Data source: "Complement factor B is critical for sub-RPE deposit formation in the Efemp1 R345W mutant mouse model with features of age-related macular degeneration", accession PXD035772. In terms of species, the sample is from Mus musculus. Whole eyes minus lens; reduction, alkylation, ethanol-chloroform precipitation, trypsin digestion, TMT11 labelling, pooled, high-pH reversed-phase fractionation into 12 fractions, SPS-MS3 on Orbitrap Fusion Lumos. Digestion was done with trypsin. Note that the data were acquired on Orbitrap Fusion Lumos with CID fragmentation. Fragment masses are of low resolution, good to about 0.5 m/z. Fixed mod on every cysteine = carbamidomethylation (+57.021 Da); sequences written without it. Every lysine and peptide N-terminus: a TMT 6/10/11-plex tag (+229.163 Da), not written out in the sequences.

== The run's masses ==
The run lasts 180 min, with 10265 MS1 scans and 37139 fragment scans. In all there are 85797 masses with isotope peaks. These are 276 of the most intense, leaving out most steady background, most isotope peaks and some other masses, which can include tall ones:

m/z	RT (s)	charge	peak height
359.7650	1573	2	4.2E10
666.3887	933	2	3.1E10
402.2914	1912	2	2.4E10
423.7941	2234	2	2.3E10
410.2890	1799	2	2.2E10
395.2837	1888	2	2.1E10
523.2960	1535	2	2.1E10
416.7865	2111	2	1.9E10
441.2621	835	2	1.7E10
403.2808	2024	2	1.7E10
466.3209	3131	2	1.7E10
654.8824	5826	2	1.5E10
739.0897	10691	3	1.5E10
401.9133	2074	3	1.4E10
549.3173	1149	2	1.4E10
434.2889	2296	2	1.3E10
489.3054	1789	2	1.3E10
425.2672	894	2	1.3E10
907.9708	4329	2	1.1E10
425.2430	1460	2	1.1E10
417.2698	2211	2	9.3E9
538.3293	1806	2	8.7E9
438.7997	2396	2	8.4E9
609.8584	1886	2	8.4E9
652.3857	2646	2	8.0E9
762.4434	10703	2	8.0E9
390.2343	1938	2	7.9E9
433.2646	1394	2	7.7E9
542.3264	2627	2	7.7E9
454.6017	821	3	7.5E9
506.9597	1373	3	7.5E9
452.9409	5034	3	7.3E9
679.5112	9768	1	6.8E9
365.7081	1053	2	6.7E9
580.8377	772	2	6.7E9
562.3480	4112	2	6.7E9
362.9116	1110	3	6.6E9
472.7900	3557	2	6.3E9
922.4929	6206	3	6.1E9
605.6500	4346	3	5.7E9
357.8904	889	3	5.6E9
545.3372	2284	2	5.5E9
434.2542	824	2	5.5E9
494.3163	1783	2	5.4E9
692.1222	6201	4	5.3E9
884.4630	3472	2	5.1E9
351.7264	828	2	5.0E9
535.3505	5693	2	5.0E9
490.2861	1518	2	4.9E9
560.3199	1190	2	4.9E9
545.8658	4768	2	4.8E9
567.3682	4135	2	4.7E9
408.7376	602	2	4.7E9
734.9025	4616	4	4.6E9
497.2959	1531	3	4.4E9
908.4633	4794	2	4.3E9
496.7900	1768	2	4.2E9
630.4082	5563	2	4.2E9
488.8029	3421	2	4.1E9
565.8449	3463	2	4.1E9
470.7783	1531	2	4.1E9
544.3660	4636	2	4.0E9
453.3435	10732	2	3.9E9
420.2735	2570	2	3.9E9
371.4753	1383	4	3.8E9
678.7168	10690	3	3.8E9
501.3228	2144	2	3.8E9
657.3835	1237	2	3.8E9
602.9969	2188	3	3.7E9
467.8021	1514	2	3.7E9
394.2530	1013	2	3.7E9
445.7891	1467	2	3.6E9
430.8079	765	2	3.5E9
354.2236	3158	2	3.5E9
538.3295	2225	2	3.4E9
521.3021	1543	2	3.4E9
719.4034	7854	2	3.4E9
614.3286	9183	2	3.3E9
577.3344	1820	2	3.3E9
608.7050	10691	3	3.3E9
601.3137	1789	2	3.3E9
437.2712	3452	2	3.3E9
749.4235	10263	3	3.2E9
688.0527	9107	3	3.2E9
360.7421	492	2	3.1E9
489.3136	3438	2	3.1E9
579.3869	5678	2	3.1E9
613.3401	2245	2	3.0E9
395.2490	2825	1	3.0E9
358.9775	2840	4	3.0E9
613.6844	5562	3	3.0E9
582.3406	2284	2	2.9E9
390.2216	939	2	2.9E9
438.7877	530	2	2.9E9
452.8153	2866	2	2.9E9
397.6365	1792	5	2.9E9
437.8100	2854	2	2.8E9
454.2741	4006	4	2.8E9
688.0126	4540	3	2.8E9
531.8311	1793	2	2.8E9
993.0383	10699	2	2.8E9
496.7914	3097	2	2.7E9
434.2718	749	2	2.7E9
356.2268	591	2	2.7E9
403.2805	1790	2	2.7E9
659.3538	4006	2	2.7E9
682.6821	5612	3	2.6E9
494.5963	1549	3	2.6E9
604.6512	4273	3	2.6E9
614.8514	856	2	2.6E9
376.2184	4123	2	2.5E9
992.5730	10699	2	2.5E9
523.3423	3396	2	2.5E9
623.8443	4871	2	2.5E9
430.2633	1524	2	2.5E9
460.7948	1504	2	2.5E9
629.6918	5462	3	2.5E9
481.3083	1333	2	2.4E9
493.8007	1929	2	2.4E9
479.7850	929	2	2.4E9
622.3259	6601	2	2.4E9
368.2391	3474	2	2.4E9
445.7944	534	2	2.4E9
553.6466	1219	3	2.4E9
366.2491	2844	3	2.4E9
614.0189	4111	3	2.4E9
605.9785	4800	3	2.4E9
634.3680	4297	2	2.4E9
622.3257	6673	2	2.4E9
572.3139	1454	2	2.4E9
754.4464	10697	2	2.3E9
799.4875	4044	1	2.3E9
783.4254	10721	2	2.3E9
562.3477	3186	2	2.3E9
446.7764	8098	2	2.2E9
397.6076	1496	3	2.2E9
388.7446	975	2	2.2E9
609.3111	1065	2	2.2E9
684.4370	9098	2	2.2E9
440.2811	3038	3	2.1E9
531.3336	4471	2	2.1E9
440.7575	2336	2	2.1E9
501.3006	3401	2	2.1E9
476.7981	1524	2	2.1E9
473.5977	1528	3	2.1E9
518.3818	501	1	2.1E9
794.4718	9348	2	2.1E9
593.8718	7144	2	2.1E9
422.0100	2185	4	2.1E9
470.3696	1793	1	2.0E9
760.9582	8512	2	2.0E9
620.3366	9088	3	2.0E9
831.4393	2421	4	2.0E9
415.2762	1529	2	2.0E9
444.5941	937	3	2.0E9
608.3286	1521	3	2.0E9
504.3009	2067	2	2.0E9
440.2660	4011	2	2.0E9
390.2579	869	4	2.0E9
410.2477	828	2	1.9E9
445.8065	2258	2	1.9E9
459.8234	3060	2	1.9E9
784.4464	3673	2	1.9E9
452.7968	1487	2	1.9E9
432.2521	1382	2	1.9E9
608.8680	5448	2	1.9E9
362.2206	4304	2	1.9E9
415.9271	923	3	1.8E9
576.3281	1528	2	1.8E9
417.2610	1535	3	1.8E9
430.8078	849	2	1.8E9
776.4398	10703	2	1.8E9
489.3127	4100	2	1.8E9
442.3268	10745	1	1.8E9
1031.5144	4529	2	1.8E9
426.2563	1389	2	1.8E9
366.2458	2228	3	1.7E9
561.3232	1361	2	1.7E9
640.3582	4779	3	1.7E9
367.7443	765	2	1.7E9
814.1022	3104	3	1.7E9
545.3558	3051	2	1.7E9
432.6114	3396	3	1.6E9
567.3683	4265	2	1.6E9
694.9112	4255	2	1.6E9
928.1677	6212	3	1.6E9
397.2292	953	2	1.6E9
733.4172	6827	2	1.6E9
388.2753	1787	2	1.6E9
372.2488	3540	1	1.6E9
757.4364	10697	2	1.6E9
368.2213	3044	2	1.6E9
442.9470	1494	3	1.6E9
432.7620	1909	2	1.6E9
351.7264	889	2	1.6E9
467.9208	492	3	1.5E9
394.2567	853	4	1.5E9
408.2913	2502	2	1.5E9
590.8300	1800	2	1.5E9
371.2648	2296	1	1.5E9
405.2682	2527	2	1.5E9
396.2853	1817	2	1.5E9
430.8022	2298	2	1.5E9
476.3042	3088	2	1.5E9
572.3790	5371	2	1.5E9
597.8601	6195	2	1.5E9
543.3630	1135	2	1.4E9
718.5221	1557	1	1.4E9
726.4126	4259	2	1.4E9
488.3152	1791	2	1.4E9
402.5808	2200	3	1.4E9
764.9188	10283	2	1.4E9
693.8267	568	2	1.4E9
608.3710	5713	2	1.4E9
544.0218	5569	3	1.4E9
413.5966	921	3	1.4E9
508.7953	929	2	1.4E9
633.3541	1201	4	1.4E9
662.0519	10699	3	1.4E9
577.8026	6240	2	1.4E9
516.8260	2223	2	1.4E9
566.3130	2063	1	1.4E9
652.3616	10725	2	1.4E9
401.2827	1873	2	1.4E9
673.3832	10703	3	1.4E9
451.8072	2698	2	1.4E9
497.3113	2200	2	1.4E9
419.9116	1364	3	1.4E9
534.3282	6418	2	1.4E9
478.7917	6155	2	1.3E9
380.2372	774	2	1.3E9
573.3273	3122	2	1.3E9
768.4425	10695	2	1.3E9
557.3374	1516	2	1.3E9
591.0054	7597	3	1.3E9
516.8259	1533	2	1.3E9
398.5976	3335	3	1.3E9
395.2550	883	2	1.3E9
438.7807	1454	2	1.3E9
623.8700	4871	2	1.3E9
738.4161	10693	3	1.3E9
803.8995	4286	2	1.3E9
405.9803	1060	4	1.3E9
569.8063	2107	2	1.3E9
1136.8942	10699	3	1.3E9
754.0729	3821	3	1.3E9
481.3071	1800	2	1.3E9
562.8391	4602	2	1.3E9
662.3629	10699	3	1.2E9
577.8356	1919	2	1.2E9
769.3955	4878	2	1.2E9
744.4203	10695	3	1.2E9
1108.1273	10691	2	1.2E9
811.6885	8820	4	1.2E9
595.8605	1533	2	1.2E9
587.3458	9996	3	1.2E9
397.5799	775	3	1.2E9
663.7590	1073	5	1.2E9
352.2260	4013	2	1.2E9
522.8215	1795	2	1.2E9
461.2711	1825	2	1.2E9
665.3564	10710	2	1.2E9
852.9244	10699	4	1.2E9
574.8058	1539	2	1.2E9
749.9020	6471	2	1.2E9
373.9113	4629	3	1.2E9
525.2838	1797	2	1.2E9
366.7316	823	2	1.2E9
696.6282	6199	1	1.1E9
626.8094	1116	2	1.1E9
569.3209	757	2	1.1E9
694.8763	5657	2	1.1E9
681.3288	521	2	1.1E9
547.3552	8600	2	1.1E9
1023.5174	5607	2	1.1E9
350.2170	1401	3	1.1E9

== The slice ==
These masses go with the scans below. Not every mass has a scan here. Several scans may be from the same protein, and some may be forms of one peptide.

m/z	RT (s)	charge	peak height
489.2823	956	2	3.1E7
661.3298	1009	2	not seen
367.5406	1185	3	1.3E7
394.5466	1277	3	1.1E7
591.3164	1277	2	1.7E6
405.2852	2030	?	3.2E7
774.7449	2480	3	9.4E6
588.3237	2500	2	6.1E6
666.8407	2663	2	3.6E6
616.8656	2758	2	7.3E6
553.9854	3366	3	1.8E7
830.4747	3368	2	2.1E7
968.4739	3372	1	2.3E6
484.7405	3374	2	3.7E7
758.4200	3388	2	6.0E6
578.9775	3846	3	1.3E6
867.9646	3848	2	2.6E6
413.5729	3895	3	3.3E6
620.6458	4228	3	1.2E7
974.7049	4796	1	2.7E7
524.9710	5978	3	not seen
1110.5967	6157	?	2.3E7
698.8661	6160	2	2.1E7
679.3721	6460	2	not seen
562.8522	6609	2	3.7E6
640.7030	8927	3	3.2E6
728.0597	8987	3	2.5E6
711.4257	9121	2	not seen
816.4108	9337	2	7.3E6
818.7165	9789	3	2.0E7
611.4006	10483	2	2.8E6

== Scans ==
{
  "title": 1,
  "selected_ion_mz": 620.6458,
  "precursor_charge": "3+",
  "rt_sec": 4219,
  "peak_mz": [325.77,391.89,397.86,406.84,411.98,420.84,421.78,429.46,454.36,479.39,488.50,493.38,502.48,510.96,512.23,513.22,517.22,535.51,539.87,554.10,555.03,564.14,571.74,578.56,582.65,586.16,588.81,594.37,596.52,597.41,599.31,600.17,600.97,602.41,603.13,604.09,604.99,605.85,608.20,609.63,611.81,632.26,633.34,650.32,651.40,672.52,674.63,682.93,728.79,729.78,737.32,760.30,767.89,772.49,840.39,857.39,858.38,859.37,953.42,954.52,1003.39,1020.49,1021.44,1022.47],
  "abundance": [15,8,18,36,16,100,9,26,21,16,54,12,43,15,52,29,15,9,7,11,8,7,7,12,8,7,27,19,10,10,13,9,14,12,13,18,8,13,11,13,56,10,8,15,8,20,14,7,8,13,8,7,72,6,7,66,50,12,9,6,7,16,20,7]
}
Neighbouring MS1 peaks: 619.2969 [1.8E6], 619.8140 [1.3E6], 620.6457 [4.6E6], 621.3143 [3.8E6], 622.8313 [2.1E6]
Ranking:
  APDHW[Trp->Kynurenin]YPQDLQTR	0.90
Peak identities: 325.77 (b4^2+), 420.84 (b5^2+), 429.46 (y7^2+), 488.50 (y11^3+), 493.38 (b6-H2O^2+), 502.48 (b6^2+), 510.96 (y8^2+), 517.22 (y4), 605.85 (y9^2+ or b8-H2O^2+), 632.26 (y5), 650.32 (b4), 651.40 (b4 13C), 672.52 (b9^2+), 728.79 (b10^2+), 760.30 (y6), 840.39 (b5), 857.39 (y7), 1003.39 (b6), 1020.49 (y8)

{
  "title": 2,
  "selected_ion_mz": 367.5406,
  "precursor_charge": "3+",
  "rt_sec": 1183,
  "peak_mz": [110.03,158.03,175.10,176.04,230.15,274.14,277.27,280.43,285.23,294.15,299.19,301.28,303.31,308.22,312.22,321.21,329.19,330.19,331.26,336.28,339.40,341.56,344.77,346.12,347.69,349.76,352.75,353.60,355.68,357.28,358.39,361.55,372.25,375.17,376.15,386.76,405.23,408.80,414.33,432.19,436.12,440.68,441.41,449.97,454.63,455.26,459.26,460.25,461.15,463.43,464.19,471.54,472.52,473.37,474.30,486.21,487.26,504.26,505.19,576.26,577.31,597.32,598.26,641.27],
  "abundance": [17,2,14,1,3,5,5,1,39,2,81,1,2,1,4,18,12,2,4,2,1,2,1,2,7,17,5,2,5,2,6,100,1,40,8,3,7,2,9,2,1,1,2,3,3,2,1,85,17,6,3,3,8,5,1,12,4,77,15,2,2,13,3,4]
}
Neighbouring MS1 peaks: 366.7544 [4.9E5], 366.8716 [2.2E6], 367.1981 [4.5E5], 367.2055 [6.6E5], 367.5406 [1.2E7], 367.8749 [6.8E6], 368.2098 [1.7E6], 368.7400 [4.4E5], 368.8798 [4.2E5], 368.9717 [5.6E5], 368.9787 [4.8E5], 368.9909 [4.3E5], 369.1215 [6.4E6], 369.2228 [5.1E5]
Ranking:
  VMHETVR	0.99
Peak identities: 110.03 (immonium H), 175.10 (y1), 274.14 (y2), 299.19 (b3^2+), 321.21 (y5^2+), 329.19 (b1), 361.55 (precursor-H2O^3+), 375.17 (y3), 376.15 (y3 13C), 386.76 (y6^2+), 414.33 (b5^2+), 432.19 (a2), 460.25 (b2), 461.15 (b2 13C), 486.21 (y4-H2O), 504.26 (y4), 505.19 (y4 13C), 597.32 (b3), 598.26 (b3 13C), 641.27 (y5)

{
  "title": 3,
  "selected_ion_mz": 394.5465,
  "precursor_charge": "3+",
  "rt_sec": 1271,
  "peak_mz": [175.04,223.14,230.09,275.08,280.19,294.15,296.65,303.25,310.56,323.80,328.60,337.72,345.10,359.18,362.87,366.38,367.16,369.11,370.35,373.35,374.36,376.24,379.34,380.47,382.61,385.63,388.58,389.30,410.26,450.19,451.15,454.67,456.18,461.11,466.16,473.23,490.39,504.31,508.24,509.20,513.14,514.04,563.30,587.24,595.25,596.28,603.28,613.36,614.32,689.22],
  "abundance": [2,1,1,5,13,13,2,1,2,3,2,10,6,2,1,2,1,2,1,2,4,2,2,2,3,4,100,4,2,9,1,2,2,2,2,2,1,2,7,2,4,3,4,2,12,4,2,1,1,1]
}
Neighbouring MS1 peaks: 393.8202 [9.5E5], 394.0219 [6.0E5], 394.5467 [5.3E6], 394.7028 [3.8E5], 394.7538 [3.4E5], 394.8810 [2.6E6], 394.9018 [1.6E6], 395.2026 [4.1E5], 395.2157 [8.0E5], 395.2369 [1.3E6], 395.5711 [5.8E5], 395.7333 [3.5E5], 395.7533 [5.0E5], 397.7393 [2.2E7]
Ranking:
  GYHSYAVR	0.99
Peak identities: 175.04 (y1), 294.15 (b3^2+), 337.72 (b4^2+), 345.10 (y3), 388.58 (precursor-H2O^3+), 450.19 (b2), 451.15 (b2 13C), 508.24 (y4), 509.20 (y4 13C), 587.24 (b3), 595.25 (y5), 596.28 (y5 13C)

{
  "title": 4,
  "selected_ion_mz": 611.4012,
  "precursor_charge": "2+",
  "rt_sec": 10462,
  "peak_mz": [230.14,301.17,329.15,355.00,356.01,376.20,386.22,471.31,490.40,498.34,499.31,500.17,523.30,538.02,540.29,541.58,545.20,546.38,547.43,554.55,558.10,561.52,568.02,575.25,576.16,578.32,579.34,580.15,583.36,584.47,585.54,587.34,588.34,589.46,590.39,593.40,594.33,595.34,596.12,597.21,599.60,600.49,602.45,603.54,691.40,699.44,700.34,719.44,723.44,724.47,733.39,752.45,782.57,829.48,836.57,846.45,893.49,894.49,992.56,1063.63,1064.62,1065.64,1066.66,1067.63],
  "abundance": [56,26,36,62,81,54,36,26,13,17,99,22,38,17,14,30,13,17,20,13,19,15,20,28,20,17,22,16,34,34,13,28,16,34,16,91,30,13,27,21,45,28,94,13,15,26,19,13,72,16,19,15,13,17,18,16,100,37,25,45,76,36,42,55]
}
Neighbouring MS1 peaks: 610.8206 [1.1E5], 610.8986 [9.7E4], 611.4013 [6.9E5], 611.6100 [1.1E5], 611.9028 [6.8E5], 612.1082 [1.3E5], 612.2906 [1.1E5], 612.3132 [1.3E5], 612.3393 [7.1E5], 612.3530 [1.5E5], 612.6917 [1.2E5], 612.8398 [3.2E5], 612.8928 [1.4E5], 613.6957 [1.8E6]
Ranking:
  VGLLSFK	0.90
Peak identities: 301.17 (a1), 329.15 (b1), 376.20 (y1), 386.22 (b2), 471.31 (a3), 499.31 (b3), 500.17 (b3 13C), 523.30 (y2), 602.45 (precursor-H2O^2+), 699.44 (b5), 723.44 (y4), 724.47 (y4 13C), 836.57 (y5), 846.45 (b6), 893.49 (y6), 894.49 (y6 13C)

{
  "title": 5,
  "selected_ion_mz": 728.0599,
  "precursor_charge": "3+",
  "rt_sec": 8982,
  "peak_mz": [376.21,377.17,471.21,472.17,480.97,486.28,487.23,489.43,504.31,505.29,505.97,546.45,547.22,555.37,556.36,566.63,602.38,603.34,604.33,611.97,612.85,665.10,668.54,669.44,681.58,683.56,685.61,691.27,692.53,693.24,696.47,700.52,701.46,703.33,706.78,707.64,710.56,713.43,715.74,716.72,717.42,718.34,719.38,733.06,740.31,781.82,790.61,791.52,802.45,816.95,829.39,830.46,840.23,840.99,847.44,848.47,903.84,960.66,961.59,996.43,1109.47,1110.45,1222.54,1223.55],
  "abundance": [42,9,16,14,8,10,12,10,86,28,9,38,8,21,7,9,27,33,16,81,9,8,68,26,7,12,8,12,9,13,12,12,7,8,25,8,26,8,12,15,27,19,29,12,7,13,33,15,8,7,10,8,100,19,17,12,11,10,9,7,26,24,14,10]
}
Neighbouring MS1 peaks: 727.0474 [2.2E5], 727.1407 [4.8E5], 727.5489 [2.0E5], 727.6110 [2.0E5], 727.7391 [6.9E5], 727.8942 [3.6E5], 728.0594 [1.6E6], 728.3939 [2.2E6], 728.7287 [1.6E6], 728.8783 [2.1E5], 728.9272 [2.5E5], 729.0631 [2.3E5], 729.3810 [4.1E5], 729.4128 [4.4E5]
Ranking:
  NTM[Oxidation]TDSTILLEDVQK	0.99
Peak identities: 376.21 (y1), 377.17 (y1 13C), 480.97 (y6^2+), 486.28 (y2-H2O), 487.23 (y2-NH3), 504.31 (y2), 505.29 (y2 13C), 546.45 (b8-H2O^2+), 555.37 (b8^2+), 603.34 (y3), 604.33 (y3 13C), 611.97 (b9^2+), 668.54 (b10^2+), 693.24 (b4), 718.34 (y4), 733.06 (b11^2+), 790.61 (b12^2+), 829.39 (y5-H2O), 840.23 (b13^2+), 847.44 (y5), 903.84 (b14^2+), 996.43 (b7), 1109.47 (b8), 1222.54 (b9), 1223.55 (b9 13C)

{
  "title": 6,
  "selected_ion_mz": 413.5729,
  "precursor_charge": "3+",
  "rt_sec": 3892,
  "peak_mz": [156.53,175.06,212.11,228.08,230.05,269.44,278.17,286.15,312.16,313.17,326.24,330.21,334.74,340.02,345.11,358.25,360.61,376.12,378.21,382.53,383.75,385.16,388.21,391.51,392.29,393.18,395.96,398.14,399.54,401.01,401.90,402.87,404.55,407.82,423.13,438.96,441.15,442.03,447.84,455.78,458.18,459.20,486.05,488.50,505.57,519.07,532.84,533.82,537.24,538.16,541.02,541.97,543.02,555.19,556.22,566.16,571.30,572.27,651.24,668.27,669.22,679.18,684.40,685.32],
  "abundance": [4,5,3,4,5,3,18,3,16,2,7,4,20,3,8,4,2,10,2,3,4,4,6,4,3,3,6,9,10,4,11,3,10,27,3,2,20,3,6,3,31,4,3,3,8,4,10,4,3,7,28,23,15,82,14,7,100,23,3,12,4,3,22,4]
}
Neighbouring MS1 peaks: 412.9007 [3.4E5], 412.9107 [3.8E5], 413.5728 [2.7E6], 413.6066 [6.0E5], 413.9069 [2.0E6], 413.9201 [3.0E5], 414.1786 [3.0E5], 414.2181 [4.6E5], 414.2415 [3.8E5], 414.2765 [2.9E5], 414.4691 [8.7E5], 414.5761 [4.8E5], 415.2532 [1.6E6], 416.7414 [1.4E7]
Ranking:
  DLLINEHR	0.95
Peak identities: 175.06 (y1), 278.17 (y4^2+), 312.16 (y2), 334.74 (y5^2+), 345.11 (b1), 399.54 (b5^2+), 407.82 (precursor-H2O^3+), 423.13 (y3-H2O), 441.15 (y3), 442.03 (y3 13C), 458.18 (b2), 459.20 (b2 13C), 532.84 (b7^2+), 555.19 (y4), 556.22 (y4 13C), 571.30 (b3), 572.27 (b3 13C), 668.27 (y5), 669.22 (y5 13C), 684.40 (b4), 685.32 (b4 13C)

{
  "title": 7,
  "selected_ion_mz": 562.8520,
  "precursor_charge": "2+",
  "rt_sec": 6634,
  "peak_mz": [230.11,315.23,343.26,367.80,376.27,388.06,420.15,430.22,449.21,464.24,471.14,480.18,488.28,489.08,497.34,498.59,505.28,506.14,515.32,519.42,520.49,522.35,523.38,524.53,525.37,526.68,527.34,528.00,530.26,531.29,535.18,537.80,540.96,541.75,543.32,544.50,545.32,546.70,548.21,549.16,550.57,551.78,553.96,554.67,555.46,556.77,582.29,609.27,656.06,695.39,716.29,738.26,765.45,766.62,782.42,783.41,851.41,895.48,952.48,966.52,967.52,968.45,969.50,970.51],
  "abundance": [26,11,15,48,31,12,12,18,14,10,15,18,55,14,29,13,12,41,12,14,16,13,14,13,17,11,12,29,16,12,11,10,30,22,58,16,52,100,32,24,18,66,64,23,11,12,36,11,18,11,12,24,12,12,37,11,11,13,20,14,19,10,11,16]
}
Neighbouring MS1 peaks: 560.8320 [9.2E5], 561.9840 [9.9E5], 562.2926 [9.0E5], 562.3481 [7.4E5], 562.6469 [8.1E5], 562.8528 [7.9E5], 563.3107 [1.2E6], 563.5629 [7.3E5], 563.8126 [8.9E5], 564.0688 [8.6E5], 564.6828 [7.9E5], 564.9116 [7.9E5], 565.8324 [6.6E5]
Ranking:
  LSLPPNVR	0.70
Peak identities: 315.23 (a1), 343.26 (b1), 388.06 (y3), 430.22 (b2), 515.32 (a3), 525.37 (b3-H2O), 543.32 (b3), 544.50 (b3 13C), 553.96 (precursor-H2O^2+), 582.29 (y5), 695.39 (y6), 782.42 (y7), 783.41 (y7 13C), 851.41 (b6)

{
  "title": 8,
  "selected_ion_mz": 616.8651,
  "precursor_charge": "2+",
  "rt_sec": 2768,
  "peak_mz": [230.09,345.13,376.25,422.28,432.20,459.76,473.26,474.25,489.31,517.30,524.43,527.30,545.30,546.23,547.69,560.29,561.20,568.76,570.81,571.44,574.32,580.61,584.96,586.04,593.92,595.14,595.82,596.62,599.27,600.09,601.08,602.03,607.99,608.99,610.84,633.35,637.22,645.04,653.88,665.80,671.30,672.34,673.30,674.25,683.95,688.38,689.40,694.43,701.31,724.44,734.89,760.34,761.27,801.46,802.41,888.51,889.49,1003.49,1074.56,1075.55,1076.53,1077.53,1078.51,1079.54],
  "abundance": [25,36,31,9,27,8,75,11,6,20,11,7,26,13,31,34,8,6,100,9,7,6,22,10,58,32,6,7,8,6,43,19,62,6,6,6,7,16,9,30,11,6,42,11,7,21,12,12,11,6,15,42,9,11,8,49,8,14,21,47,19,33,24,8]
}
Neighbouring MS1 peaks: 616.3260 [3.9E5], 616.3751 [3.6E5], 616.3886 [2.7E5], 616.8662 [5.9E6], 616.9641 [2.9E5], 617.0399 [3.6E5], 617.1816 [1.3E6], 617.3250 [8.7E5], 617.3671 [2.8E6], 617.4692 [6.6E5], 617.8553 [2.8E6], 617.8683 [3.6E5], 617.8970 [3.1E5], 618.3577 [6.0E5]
Ranking:
  DSIQSPK	0.99
Peak identities: 345.13 (b1), 376.25 (y1), 432.20 (b2), 473.26 (y2), 474.25 (y2 13C), 517.30 (a3), 527.30 (b3-H2O), 545.30 (b3), 560.29 (y3), 561.20 (y3 13C), 607.99 (precursor-H2O^2+), 671.30 (y4-NH3), 673.30 (b4), 674.25 (b4 13C), 688.38 (y4), 689.40 (y4 13C), 760.34 (b5), 761.27 (b5 13C), 801.46 (y5), 888.51 (y6), 889.49 (y6 13C)

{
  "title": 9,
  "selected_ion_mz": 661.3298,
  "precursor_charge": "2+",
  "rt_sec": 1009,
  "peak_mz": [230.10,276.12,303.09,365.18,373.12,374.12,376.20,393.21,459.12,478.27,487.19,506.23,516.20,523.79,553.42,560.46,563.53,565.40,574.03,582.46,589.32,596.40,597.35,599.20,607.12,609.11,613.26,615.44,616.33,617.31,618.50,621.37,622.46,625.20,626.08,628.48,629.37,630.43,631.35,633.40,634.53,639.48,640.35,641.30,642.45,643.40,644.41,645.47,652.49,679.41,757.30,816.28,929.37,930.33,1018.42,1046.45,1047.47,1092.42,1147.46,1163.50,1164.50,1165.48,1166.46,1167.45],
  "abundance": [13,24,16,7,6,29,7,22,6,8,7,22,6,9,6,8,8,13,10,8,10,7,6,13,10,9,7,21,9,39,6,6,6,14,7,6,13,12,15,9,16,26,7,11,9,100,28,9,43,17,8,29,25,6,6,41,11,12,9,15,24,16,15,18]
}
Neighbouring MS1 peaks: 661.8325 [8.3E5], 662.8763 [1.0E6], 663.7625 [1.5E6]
Ranking:
  YLHNCETR	0.99
Peak identities: 276.12 (y2), 365.18 (a1), 393.21 (b1), 478.27 (a2), 506.23 (b2), 523.79 (b6^2+), 615.44 (a3), 643.40 (b3), 644.41 (b3 13C), 652.49 (precursor-H2O^2+), 757.30 (b4), 816.28 (y6), 929.37 (y7), 930.33 (y7 13C), 1018.42 (a6), 1046.45 (b6), 1047.47 (b6 13C), 1147.46 (b7)

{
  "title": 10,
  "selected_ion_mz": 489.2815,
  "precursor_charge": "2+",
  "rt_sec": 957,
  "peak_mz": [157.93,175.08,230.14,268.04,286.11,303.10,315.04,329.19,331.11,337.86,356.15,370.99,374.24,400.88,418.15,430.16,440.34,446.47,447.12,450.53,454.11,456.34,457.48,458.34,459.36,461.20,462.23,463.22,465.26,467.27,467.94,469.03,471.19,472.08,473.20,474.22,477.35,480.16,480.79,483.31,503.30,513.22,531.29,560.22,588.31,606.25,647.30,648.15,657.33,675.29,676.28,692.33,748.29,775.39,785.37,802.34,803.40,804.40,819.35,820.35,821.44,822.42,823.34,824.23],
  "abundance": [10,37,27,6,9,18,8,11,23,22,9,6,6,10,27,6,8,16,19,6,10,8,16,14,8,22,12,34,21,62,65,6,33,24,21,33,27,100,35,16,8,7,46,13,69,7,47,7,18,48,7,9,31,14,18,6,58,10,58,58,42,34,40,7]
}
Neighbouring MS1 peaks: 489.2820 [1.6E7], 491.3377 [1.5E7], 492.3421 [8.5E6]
Ranking:
  TSLGSQR	0.99
Peak identities: 175.08 (y1), 286.11 (y2-NH3), 303.10 (y2), 331.11 (b1), 418.15 (b2), 430.16 (y4-NH3), 447.12 (y4), 480.16 (precursor-H2O^2+), 503.30 (a3), 513.22 (b3-H2O), 531.29 (b3), 560.22 (y5), 588.31 (b4), 647.30 (y6), 648.15 (y6 13C), 657.33 (b5-H2O), 675.29 (b5), 676.28 (b5 13C), 775.39 (a6), 785.37 (b6-H2O), 803.40 (b6), 804.40 (b6 13C)

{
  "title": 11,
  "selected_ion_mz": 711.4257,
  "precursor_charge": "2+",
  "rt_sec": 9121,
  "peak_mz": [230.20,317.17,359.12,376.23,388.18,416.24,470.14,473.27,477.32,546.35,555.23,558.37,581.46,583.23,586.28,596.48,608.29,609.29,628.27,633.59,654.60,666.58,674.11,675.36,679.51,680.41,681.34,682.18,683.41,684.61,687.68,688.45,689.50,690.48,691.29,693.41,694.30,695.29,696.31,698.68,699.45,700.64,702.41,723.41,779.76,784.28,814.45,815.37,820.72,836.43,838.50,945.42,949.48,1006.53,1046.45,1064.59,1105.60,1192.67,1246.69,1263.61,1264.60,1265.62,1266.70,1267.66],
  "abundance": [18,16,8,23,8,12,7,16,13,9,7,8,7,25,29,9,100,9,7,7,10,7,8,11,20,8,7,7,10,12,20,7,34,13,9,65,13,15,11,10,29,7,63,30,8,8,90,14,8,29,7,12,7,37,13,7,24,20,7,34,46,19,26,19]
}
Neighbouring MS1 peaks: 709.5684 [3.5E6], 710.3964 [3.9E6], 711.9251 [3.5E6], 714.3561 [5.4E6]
Ranking:
  SVGLLDMTK	0.99
Peak identities: 317.17 (b1), 359.12 (y1-NH3), 376.23 (y1), 388.18 (a2), 416.24 (b2), 473.27 (b3), 477.32 (y2), 558.37 (a4), 586.28 (b4), 608.29 (y3), 609.29 (y3 13C), 699.45 (b5), 700.64 (b5 13C), 702.41 (precursor-H2O^2+), 723.41 (y4), 814.45 (b6), 815.37 (b6 13C), 836.43 (y5), 945.42 (b7), 949.48 (y6), 1006.53 (y7), 1046.45 (b8), 1105.60 (y8)

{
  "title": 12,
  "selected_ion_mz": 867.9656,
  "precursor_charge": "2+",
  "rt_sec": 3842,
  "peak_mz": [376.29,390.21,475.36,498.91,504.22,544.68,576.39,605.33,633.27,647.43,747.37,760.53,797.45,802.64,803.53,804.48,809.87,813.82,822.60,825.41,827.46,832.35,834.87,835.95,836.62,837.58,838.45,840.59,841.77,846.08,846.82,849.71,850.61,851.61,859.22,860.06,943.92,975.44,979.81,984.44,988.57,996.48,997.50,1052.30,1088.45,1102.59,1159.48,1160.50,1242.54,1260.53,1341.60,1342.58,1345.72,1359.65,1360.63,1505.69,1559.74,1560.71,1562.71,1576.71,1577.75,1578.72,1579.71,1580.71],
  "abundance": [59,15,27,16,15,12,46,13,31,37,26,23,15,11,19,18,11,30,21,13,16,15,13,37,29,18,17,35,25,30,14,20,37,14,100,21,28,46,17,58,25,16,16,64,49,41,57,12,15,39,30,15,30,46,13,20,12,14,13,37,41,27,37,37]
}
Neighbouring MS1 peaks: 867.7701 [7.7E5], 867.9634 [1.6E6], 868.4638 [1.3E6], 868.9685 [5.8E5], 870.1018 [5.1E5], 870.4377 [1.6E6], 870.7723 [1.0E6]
Ranking:
  CNENGGNLATVK	0.99
Peak identities: 376.29 (y1), 390.21 (b1), 475.36 (y2), 504.22 (b2), 576.39 (y3), 605.33 (a3), 633.27 (b3), 647.43 (y4), 747.37 (b4), 760.53 (y5), 859.22 (precursor-H2O^2+), 975.44 (b7), 988.57 (y8), 1088.45 (b8), 1102.59 (y9), 1159.48 (b9), 1160.50 (b9 13C), 1242.54 (b10-H2O), 1260.53 (b10), 1341.60 (b11-H2O), 1345.72 (y11), 1359.65 (b11), 1360.63 (b11 13C)

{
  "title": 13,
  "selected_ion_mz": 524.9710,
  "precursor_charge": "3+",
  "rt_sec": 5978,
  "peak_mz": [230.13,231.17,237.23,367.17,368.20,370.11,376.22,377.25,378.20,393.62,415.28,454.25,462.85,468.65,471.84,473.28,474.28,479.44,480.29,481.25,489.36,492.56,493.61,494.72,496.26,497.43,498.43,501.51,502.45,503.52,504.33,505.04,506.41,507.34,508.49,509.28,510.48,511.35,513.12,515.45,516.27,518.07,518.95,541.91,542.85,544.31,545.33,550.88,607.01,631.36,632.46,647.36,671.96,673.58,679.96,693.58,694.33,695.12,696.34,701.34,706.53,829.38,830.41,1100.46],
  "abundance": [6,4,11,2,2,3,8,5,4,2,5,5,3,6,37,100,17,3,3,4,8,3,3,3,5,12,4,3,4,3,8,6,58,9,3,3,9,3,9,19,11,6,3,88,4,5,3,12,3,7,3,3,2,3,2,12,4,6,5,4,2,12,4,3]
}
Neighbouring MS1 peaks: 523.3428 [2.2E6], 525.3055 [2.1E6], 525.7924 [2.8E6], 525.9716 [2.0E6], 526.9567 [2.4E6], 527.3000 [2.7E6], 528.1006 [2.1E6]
Ranking:
  NLDEQLSAPK	0.99
Peak identities: 237.23 (y2^2+), 376.22 (y1), 415.28 (b5^2+), 471.84 (b6^2+), 473.28 (y2), 474.28 (y2 13C), 506.41 (b7-H2O^2+), 515.45 (b7^2+), 541.91 (b8-H2O^2+), 550.88 (b8^2+), 631.36 (y4), 632.46 (y4 13C), 701.34 (b4), 829.38 (b5), 830.41 (b5 13C), 1100.46 (b8)

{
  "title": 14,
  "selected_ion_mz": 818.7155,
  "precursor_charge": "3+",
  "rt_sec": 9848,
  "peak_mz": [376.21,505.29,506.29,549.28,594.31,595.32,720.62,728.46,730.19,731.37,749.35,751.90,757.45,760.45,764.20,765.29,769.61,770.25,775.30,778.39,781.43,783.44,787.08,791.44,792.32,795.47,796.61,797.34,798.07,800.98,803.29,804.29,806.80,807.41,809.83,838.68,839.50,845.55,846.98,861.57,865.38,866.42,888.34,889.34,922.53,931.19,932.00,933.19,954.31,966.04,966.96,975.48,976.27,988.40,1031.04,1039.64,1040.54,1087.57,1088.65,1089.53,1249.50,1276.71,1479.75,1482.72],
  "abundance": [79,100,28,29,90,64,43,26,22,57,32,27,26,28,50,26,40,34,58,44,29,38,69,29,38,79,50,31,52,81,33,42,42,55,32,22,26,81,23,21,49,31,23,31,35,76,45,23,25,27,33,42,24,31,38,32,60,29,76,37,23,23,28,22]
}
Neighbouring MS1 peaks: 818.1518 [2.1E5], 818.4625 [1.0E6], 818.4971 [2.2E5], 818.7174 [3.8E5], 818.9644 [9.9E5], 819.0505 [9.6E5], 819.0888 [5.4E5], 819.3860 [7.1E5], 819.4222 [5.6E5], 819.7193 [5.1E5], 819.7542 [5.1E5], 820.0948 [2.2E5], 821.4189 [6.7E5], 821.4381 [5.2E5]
Ranking: not identified

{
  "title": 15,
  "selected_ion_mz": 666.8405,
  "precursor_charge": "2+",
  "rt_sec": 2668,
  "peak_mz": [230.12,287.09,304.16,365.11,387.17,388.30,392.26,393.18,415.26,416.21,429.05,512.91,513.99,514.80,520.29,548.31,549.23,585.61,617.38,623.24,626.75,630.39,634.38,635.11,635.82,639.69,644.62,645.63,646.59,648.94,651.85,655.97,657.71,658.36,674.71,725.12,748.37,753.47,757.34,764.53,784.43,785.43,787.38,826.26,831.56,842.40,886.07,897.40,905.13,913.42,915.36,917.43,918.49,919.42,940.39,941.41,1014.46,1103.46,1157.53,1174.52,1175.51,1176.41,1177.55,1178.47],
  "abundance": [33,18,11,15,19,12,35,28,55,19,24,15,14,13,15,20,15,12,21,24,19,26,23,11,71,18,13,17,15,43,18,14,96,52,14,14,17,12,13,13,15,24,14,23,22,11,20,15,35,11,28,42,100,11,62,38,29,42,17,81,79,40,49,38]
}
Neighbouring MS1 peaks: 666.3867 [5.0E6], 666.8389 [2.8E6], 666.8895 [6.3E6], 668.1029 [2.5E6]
Ranking:
  YGGSYSAVSGR	0.95
Peak identities: 365.11 (a1), 657.71 (precursor-H2O^2+), 757.34 (b5), 826.26 (y8 or b6-H2O), 897.40 (b7-H2O), 915.36 (b7), 940.39 (y10), 941.41 (y10 13C), 1014.46 (b8)

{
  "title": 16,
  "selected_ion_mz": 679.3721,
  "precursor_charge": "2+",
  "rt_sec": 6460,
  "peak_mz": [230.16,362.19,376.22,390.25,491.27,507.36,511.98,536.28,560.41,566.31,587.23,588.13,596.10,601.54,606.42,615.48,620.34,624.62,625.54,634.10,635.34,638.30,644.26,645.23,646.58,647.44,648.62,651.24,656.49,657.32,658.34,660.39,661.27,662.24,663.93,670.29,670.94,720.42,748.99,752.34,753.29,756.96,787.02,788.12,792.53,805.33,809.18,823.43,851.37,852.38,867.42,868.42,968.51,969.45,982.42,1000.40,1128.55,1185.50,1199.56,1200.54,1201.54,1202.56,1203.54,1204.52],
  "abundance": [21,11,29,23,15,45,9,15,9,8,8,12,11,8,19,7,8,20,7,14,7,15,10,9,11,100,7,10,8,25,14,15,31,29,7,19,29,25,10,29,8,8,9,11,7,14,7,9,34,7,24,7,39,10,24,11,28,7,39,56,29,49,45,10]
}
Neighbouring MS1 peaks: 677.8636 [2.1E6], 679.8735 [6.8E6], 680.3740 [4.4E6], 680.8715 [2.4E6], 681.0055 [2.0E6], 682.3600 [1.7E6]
Ranking:
  CTFNVMK	0.99
Peak identities: 362.19 (a1), 376.22 (y1), 390.25 (b1), 491.27 (b2), 507.36 (y2), 606.42 (y3), 620.34 (b3-H2O), 638.30 (b3), 670.29 (precursor-H2O^2+), 720.42 (y4), 752.34 (b4), 753.29 (b4 13C), 823.43 (a5), 851.37 (b5), 852.38 (b5 13C), 867.42 (y5), 868.42 (y5 13C), 968.51 (y6), 969.45 (y6 13C), 982.42 (b6)

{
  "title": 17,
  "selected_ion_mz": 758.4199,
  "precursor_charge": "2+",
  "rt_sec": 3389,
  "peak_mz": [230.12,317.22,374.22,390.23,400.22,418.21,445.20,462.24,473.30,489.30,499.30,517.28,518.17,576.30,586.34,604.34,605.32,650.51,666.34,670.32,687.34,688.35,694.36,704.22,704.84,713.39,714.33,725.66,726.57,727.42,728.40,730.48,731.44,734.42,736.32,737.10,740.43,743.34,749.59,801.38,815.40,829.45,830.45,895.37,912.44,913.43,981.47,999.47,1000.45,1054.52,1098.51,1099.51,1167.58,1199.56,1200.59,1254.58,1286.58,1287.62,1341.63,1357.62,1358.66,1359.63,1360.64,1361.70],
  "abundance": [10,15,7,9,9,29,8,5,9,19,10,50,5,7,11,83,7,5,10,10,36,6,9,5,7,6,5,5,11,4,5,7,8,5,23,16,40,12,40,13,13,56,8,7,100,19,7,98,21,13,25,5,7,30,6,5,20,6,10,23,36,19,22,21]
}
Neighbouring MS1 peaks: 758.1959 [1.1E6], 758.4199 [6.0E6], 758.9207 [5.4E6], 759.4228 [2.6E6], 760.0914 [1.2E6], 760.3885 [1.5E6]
Ranking:
  STVSPGAPQLSSR	0.99
Peak identities: 317.22 (b1), 390.23 (a2), 400.22 (b2-H2O), 418.21 (b2), 445.20 (y4-NH3), 462.24 (y4), 489.30 (a3), 499.30 (b3-H2O), 517.28 (b3), 518.17 (b3 13C), 576.30 (a4), 586.34 (b4-H2O), 604.34 (b4), 605.32 (b4 13C), 670.32 (y6-NH3), 687.34 (y6), 688.35 (y6 13C), 730.48 (a6), 740.43 (b6-H2O), 749.59 (precursor-H2O^2+), 815.40 (y8), 829.45 (b7), 830.45 (b7 13C), 895.37 (y9-NH3), 912.44 (y9), 913.43 (y9 13C), 981.47 (y10-H2O), 999.47 (y10), 1000.45 (y10 13C), 1054.52 (b9), 1098.51 (y11), 1099.51 (y11 13C), 1167.58 (b10), 1199.56 (y12), 1200.59 (y12 13C), 1254.58 (b11), 1341.63 (b12)

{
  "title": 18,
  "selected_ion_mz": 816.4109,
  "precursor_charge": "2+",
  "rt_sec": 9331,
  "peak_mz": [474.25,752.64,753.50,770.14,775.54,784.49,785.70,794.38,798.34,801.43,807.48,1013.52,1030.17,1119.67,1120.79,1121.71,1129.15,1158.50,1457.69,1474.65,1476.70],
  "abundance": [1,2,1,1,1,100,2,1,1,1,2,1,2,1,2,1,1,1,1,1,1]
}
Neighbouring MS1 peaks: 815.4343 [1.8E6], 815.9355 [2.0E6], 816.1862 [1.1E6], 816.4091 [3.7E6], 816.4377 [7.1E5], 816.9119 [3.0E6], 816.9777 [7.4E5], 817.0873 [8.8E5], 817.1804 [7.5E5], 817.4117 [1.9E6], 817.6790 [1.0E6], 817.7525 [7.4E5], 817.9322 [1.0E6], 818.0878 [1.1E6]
Ranking:
  MISGM[Oxidation]YMGELVR	0.30
  MISGMYM[Oxidation]GELVR	0.30
The peaks do not settle the modification site.
Peak identities for the leading candidate: 1457.69 (b11)

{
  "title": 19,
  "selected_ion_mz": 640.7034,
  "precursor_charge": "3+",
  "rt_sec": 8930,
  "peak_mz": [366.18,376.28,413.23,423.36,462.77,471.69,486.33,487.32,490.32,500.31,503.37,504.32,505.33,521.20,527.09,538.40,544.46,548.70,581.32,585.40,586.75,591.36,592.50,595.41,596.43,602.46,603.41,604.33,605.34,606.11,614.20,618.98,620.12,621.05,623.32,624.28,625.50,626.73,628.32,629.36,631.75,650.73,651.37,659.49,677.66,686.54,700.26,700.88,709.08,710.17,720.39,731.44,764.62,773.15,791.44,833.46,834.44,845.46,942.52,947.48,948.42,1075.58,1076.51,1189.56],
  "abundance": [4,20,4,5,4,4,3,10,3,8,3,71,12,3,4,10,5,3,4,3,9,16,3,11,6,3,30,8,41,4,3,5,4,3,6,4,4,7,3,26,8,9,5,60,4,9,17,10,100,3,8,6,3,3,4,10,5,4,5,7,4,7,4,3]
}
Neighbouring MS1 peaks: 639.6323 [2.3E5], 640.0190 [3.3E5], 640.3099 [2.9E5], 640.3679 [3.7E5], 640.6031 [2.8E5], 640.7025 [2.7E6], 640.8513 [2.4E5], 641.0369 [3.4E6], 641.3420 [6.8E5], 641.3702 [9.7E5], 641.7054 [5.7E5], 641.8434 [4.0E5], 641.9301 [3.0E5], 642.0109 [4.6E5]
Ranking:
  LFTELNQNQVQK	0.99
Peak identities: 376.28 (y1), 486.33 (y2-H2O), 487.32 (y6^2+ or y2-NH3), 490.32 (b2), 504.32 (y2), 505.33 (y2 13C), 538.40 (b7^2+), 544.46 (y7^2+), 585.40 (y3-H2O), 591.36 (b3), 592.50 (b3 13C), 595.41 (b8^2+), 603.41 (y3), 604.33 (y3 13C), 659.49 (b9^2+), 709.08 (b10^2+), 720.39 (b4), 731.44 (y4), 833.46 (b5), 834.44 (b5 13C), 845.46 (y5), 947.48 (b6), 948.42 (b6 13C), 1075.58 (b7), 1076.51 (b7 13C), 1189.56 (b8)

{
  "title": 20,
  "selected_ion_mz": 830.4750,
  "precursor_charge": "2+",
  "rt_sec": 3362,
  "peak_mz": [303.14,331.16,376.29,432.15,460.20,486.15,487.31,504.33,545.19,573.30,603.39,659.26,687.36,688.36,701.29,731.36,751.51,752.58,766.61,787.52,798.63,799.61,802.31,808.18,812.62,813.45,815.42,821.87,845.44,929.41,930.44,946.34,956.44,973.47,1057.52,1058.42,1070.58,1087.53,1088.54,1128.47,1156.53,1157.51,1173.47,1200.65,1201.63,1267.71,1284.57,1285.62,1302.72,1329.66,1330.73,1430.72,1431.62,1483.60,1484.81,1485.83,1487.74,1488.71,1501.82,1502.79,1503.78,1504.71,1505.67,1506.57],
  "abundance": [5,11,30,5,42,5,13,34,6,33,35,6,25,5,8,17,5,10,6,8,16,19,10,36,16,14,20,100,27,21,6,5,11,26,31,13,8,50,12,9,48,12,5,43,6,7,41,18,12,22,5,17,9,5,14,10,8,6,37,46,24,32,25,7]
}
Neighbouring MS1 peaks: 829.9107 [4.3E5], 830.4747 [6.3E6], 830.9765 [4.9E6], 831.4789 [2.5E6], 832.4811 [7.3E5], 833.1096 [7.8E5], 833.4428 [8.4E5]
Against scan 19, the neutral mass is about 260.15 Da lighter. The peaks in common include that scan's y1, y2, y3, y4 and y5. Shifted by that mass: that scan's b3 to 331.16 (b1 here), b4 to 460.20 (b2 here), b5 to 573.30 (b3 here), b6 to 687.36 (b4 here), b7 to 815.42 (b5 here).
Ranking:
  TELNQNQVQK	0.99
Peak identities: 303.14 (a1), 331.16 (b1), 376.29 (y1), 432.15 (a2), 460.20 (b2), 486.15 (y2-H2O), 487.31 (y6^2+ or y2-NH3), 504.33 (y2), 545.19 (a3), 573.30 (b3), 603.39 (y3), 659.26 (a4), 687.36 (b4), 688.36 (b4 13C), 731.36 (y4), 787.52 (a5), 815.42 (b5), 845.44 (y5), 929.41 (b6), 930.44 (b6 13C), 956.44 (y6-NH3), 973.47 (y6), 1057.52 (b7), 1058.42 (b7 13C), 1070.58 (y7-NH3), 1087.53 (y7), 1088.54 (y7 13C), 1156.53 (b8), 1157.51 (b8 13C), 1200.65 (y8), 1201.63 (y8 13C), 1267.71 (b9-NH3), 1284.57 (b9), 1285.62 (b9 13C), 1329.66 (y9), 1330.73 (y9 13C)

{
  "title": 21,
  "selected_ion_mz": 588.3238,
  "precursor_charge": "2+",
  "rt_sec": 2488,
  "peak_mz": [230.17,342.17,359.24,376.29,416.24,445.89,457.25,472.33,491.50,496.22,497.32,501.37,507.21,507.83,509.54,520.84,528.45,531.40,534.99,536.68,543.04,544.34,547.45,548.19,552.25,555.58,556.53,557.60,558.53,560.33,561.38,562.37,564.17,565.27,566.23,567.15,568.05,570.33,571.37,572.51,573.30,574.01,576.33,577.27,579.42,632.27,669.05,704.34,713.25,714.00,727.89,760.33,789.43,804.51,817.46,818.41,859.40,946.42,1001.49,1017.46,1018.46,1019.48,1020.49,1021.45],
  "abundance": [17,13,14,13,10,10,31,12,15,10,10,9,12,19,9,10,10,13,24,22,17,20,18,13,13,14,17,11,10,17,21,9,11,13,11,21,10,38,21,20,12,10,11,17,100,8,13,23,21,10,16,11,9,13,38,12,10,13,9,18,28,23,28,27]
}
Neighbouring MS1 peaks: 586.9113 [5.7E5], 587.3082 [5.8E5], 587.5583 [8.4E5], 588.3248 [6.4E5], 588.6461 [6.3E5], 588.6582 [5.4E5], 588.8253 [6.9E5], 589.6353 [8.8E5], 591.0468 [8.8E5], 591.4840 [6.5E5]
Ranking:
  SVQCLPSR	0.99
Peak identities: 342.17 (y3-NH3), 359.24 (y3), 416.24 (b2), 472.33 (y4), 544.34 (b3), 579.42 (precursor-H2O^2+), 632.27 (y5), 704.34 (b4), 760.33 (y6), 817.46 (b5), 818.41 (b5 13C), 859.40 (y7), 1001.49 (b7)

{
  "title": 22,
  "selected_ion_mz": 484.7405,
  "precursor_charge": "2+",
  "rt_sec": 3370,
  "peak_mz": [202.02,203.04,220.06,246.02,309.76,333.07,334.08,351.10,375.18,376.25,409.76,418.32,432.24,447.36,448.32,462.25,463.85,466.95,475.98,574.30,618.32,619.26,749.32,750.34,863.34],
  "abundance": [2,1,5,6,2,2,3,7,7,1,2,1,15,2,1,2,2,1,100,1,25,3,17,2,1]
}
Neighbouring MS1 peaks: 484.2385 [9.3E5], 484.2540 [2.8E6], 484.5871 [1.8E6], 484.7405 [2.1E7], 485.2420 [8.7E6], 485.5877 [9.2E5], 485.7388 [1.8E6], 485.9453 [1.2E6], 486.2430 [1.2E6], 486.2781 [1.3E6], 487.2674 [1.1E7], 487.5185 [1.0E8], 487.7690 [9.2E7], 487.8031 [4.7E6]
Ranking:
  AM[Oxidation]GIMNS	0.99
Peak identities: 202.02 (y2-H2O), 220.06 (y2), 334.08 (y3-NH3), 351.10 (y3), 475.98 (precursor-H2O^2+), 618.32 (b4), 619.26 (b4 13C), 749.32 (b5), 750.34 (b5 13C)

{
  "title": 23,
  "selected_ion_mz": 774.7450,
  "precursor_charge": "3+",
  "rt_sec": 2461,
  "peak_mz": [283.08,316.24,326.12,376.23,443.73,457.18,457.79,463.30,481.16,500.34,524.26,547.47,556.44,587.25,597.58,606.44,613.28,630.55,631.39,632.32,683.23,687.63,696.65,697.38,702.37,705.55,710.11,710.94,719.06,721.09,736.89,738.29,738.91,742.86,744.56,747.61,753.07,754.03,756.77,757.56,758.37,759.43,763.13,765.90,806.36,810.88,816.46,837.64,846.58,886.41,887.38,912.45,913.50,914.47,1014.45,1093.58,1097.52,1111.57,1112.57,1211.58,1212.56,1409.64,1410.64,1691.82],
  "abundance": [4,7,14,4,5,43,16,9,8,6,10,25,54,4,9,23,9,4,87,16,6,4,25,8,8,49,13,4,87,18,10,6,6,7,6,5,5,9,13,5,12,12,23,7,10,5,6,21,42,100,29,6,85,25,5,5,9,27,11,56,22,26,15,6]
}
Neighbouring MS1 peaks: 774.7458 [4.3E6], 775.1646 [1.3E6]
Ranking:
  QAASGNQPGGNPTPGGAPASK	0.99
Peak identities: 316.24 (y4^2+), 376.23 (y1), 443.73 (b7^2+), 457.18 (y8^2+), 463.30 (y2), 500.34 (b3), 547.47 (y10-H2O^2+), 556.44 (y10^2+), 587.25 (b4), 606.44 (b11^2+), 613.28 (y11^2+), 631.39 (y4), 632.32 (y4 13C), 702.37 (y5), 705.55 (b13^2+), 719.06 (y14^2+), 754.03 (b14^2+), 758.37 (b6), 759.43 (y6), 810.88 (b16^2+), 816.46 (y7), 837.64 (b17-H2O^2+), 846.58 (b17^2+), 886.41 (b7), 887.38 (b7 13C), 912.45 (y18^2+), 913.50 (y8), 914.47 (y8 13C), 1014.45 (y9), 1093.58 (y10-H2O), 1097.52 (b10), 1111.57 (y10), 1112.57 (y10 13C), 1211.58 (b11), 1212.56 (b11 13C), 1409.64 (b13), 1410.64 (b13 13C), 1691.82 (b17)

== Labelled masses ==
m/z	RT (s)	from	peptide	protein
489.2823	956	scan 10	TSLGSQR	Jph2
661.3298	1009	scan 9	YLHNCETR	Pde6a (or a close relative)
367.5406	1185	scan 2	VMHETVR	Hk2
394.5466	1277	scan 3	GYHSYAVR	Jph2
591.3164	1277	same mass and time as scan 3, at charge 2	GYHSYAVR	Jph2
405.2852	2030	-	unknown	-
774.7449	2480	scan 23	QAASGNQPGGNPTPGGAPASK	a variant or close relative of Pde6a
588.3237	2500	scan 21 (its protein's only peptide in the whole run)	SVQCLPSR	Srpx2 (rests on one peptide)
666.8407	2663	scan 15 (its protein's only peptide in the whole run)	YGGSYSAVSGR	Kcnma1 (rests on one peptide)
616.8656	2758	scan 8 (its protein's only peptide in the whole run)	DSIQSPK	Rab11fip5 (rests on one peptide)
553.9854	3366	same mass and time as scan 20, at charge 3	TELNQNQVQK	Hk2
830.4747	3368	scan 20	TELNQNQVQK	Hk2
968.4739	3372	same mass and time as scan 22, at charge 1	AM[Oxidation]GIMNS	H2bu2 (or a close relative)
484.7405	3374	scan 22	AM[Oxidation]GIMNS	H2bu2 (or a close relative)
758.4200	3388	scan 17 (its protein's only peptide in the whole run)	STVSPGAPQLSSR	Cep68 (rests on one peptide)
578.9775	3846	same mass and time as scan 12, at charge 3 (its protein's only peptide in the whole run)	CNENGGNLATVK	Cd93 (rests on one peptide)
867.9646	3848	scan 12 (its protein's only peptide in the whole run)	CNENGGNLATVK	Cd93 (rests on one peptide)
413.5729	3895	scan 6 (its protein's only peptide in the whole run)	DLLINEHR	Nt5dc3 (rests on one peptide)
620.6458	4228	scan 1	APDHW[Trp->Kynurenin]YPQDLQTR	Gstt3
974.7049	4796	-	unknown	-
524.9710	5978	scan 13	NLDEQLSAPK	Cnot1
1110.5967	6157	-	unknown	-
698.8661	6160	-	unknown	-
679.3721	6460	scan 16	CTFNVMK	Pde6a
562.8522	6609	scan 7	LSLPPNVR (uncertain)	Dync1h1, if the peptide is right
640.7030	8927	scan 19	LFTELNQNQVQK	Hk2
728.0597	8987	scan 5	NTM[Oxidation]TDSTILLEDVQK	Myo5a
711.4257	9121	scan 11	SVGLLDMTK	Pde6a (or a close relative)
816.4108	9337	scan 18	MISGM[Oxidation]YMGELVR (only a guess)	Hk2, if the peptide is right
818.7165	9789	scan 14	unknown	-
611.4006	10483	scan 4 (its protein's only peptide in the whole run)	VGLLSFK	Wdr44 (rests on one peptide)

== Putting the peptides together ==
- Scans 2, 19 and 20: 3 peptides of Hexokinase-2 (Hk2, O08528). These scans cover residues 10-21 and 874-880 of its 917 residues. Scan 18 may belong here too.
- Scans 3 and 10: 2 peptides of Junctophilin-2 (Jph2, Q9ET78). These scans cover residues 230-236 and 558-565 of its 696 residues.
- Scans 9, 11, 16 and 23: 4 peptides of Rod cGMP-specific 3',5'-cyclic phosphodiesterase subunit alpha (Pde6a, P27664) or of its close relatives.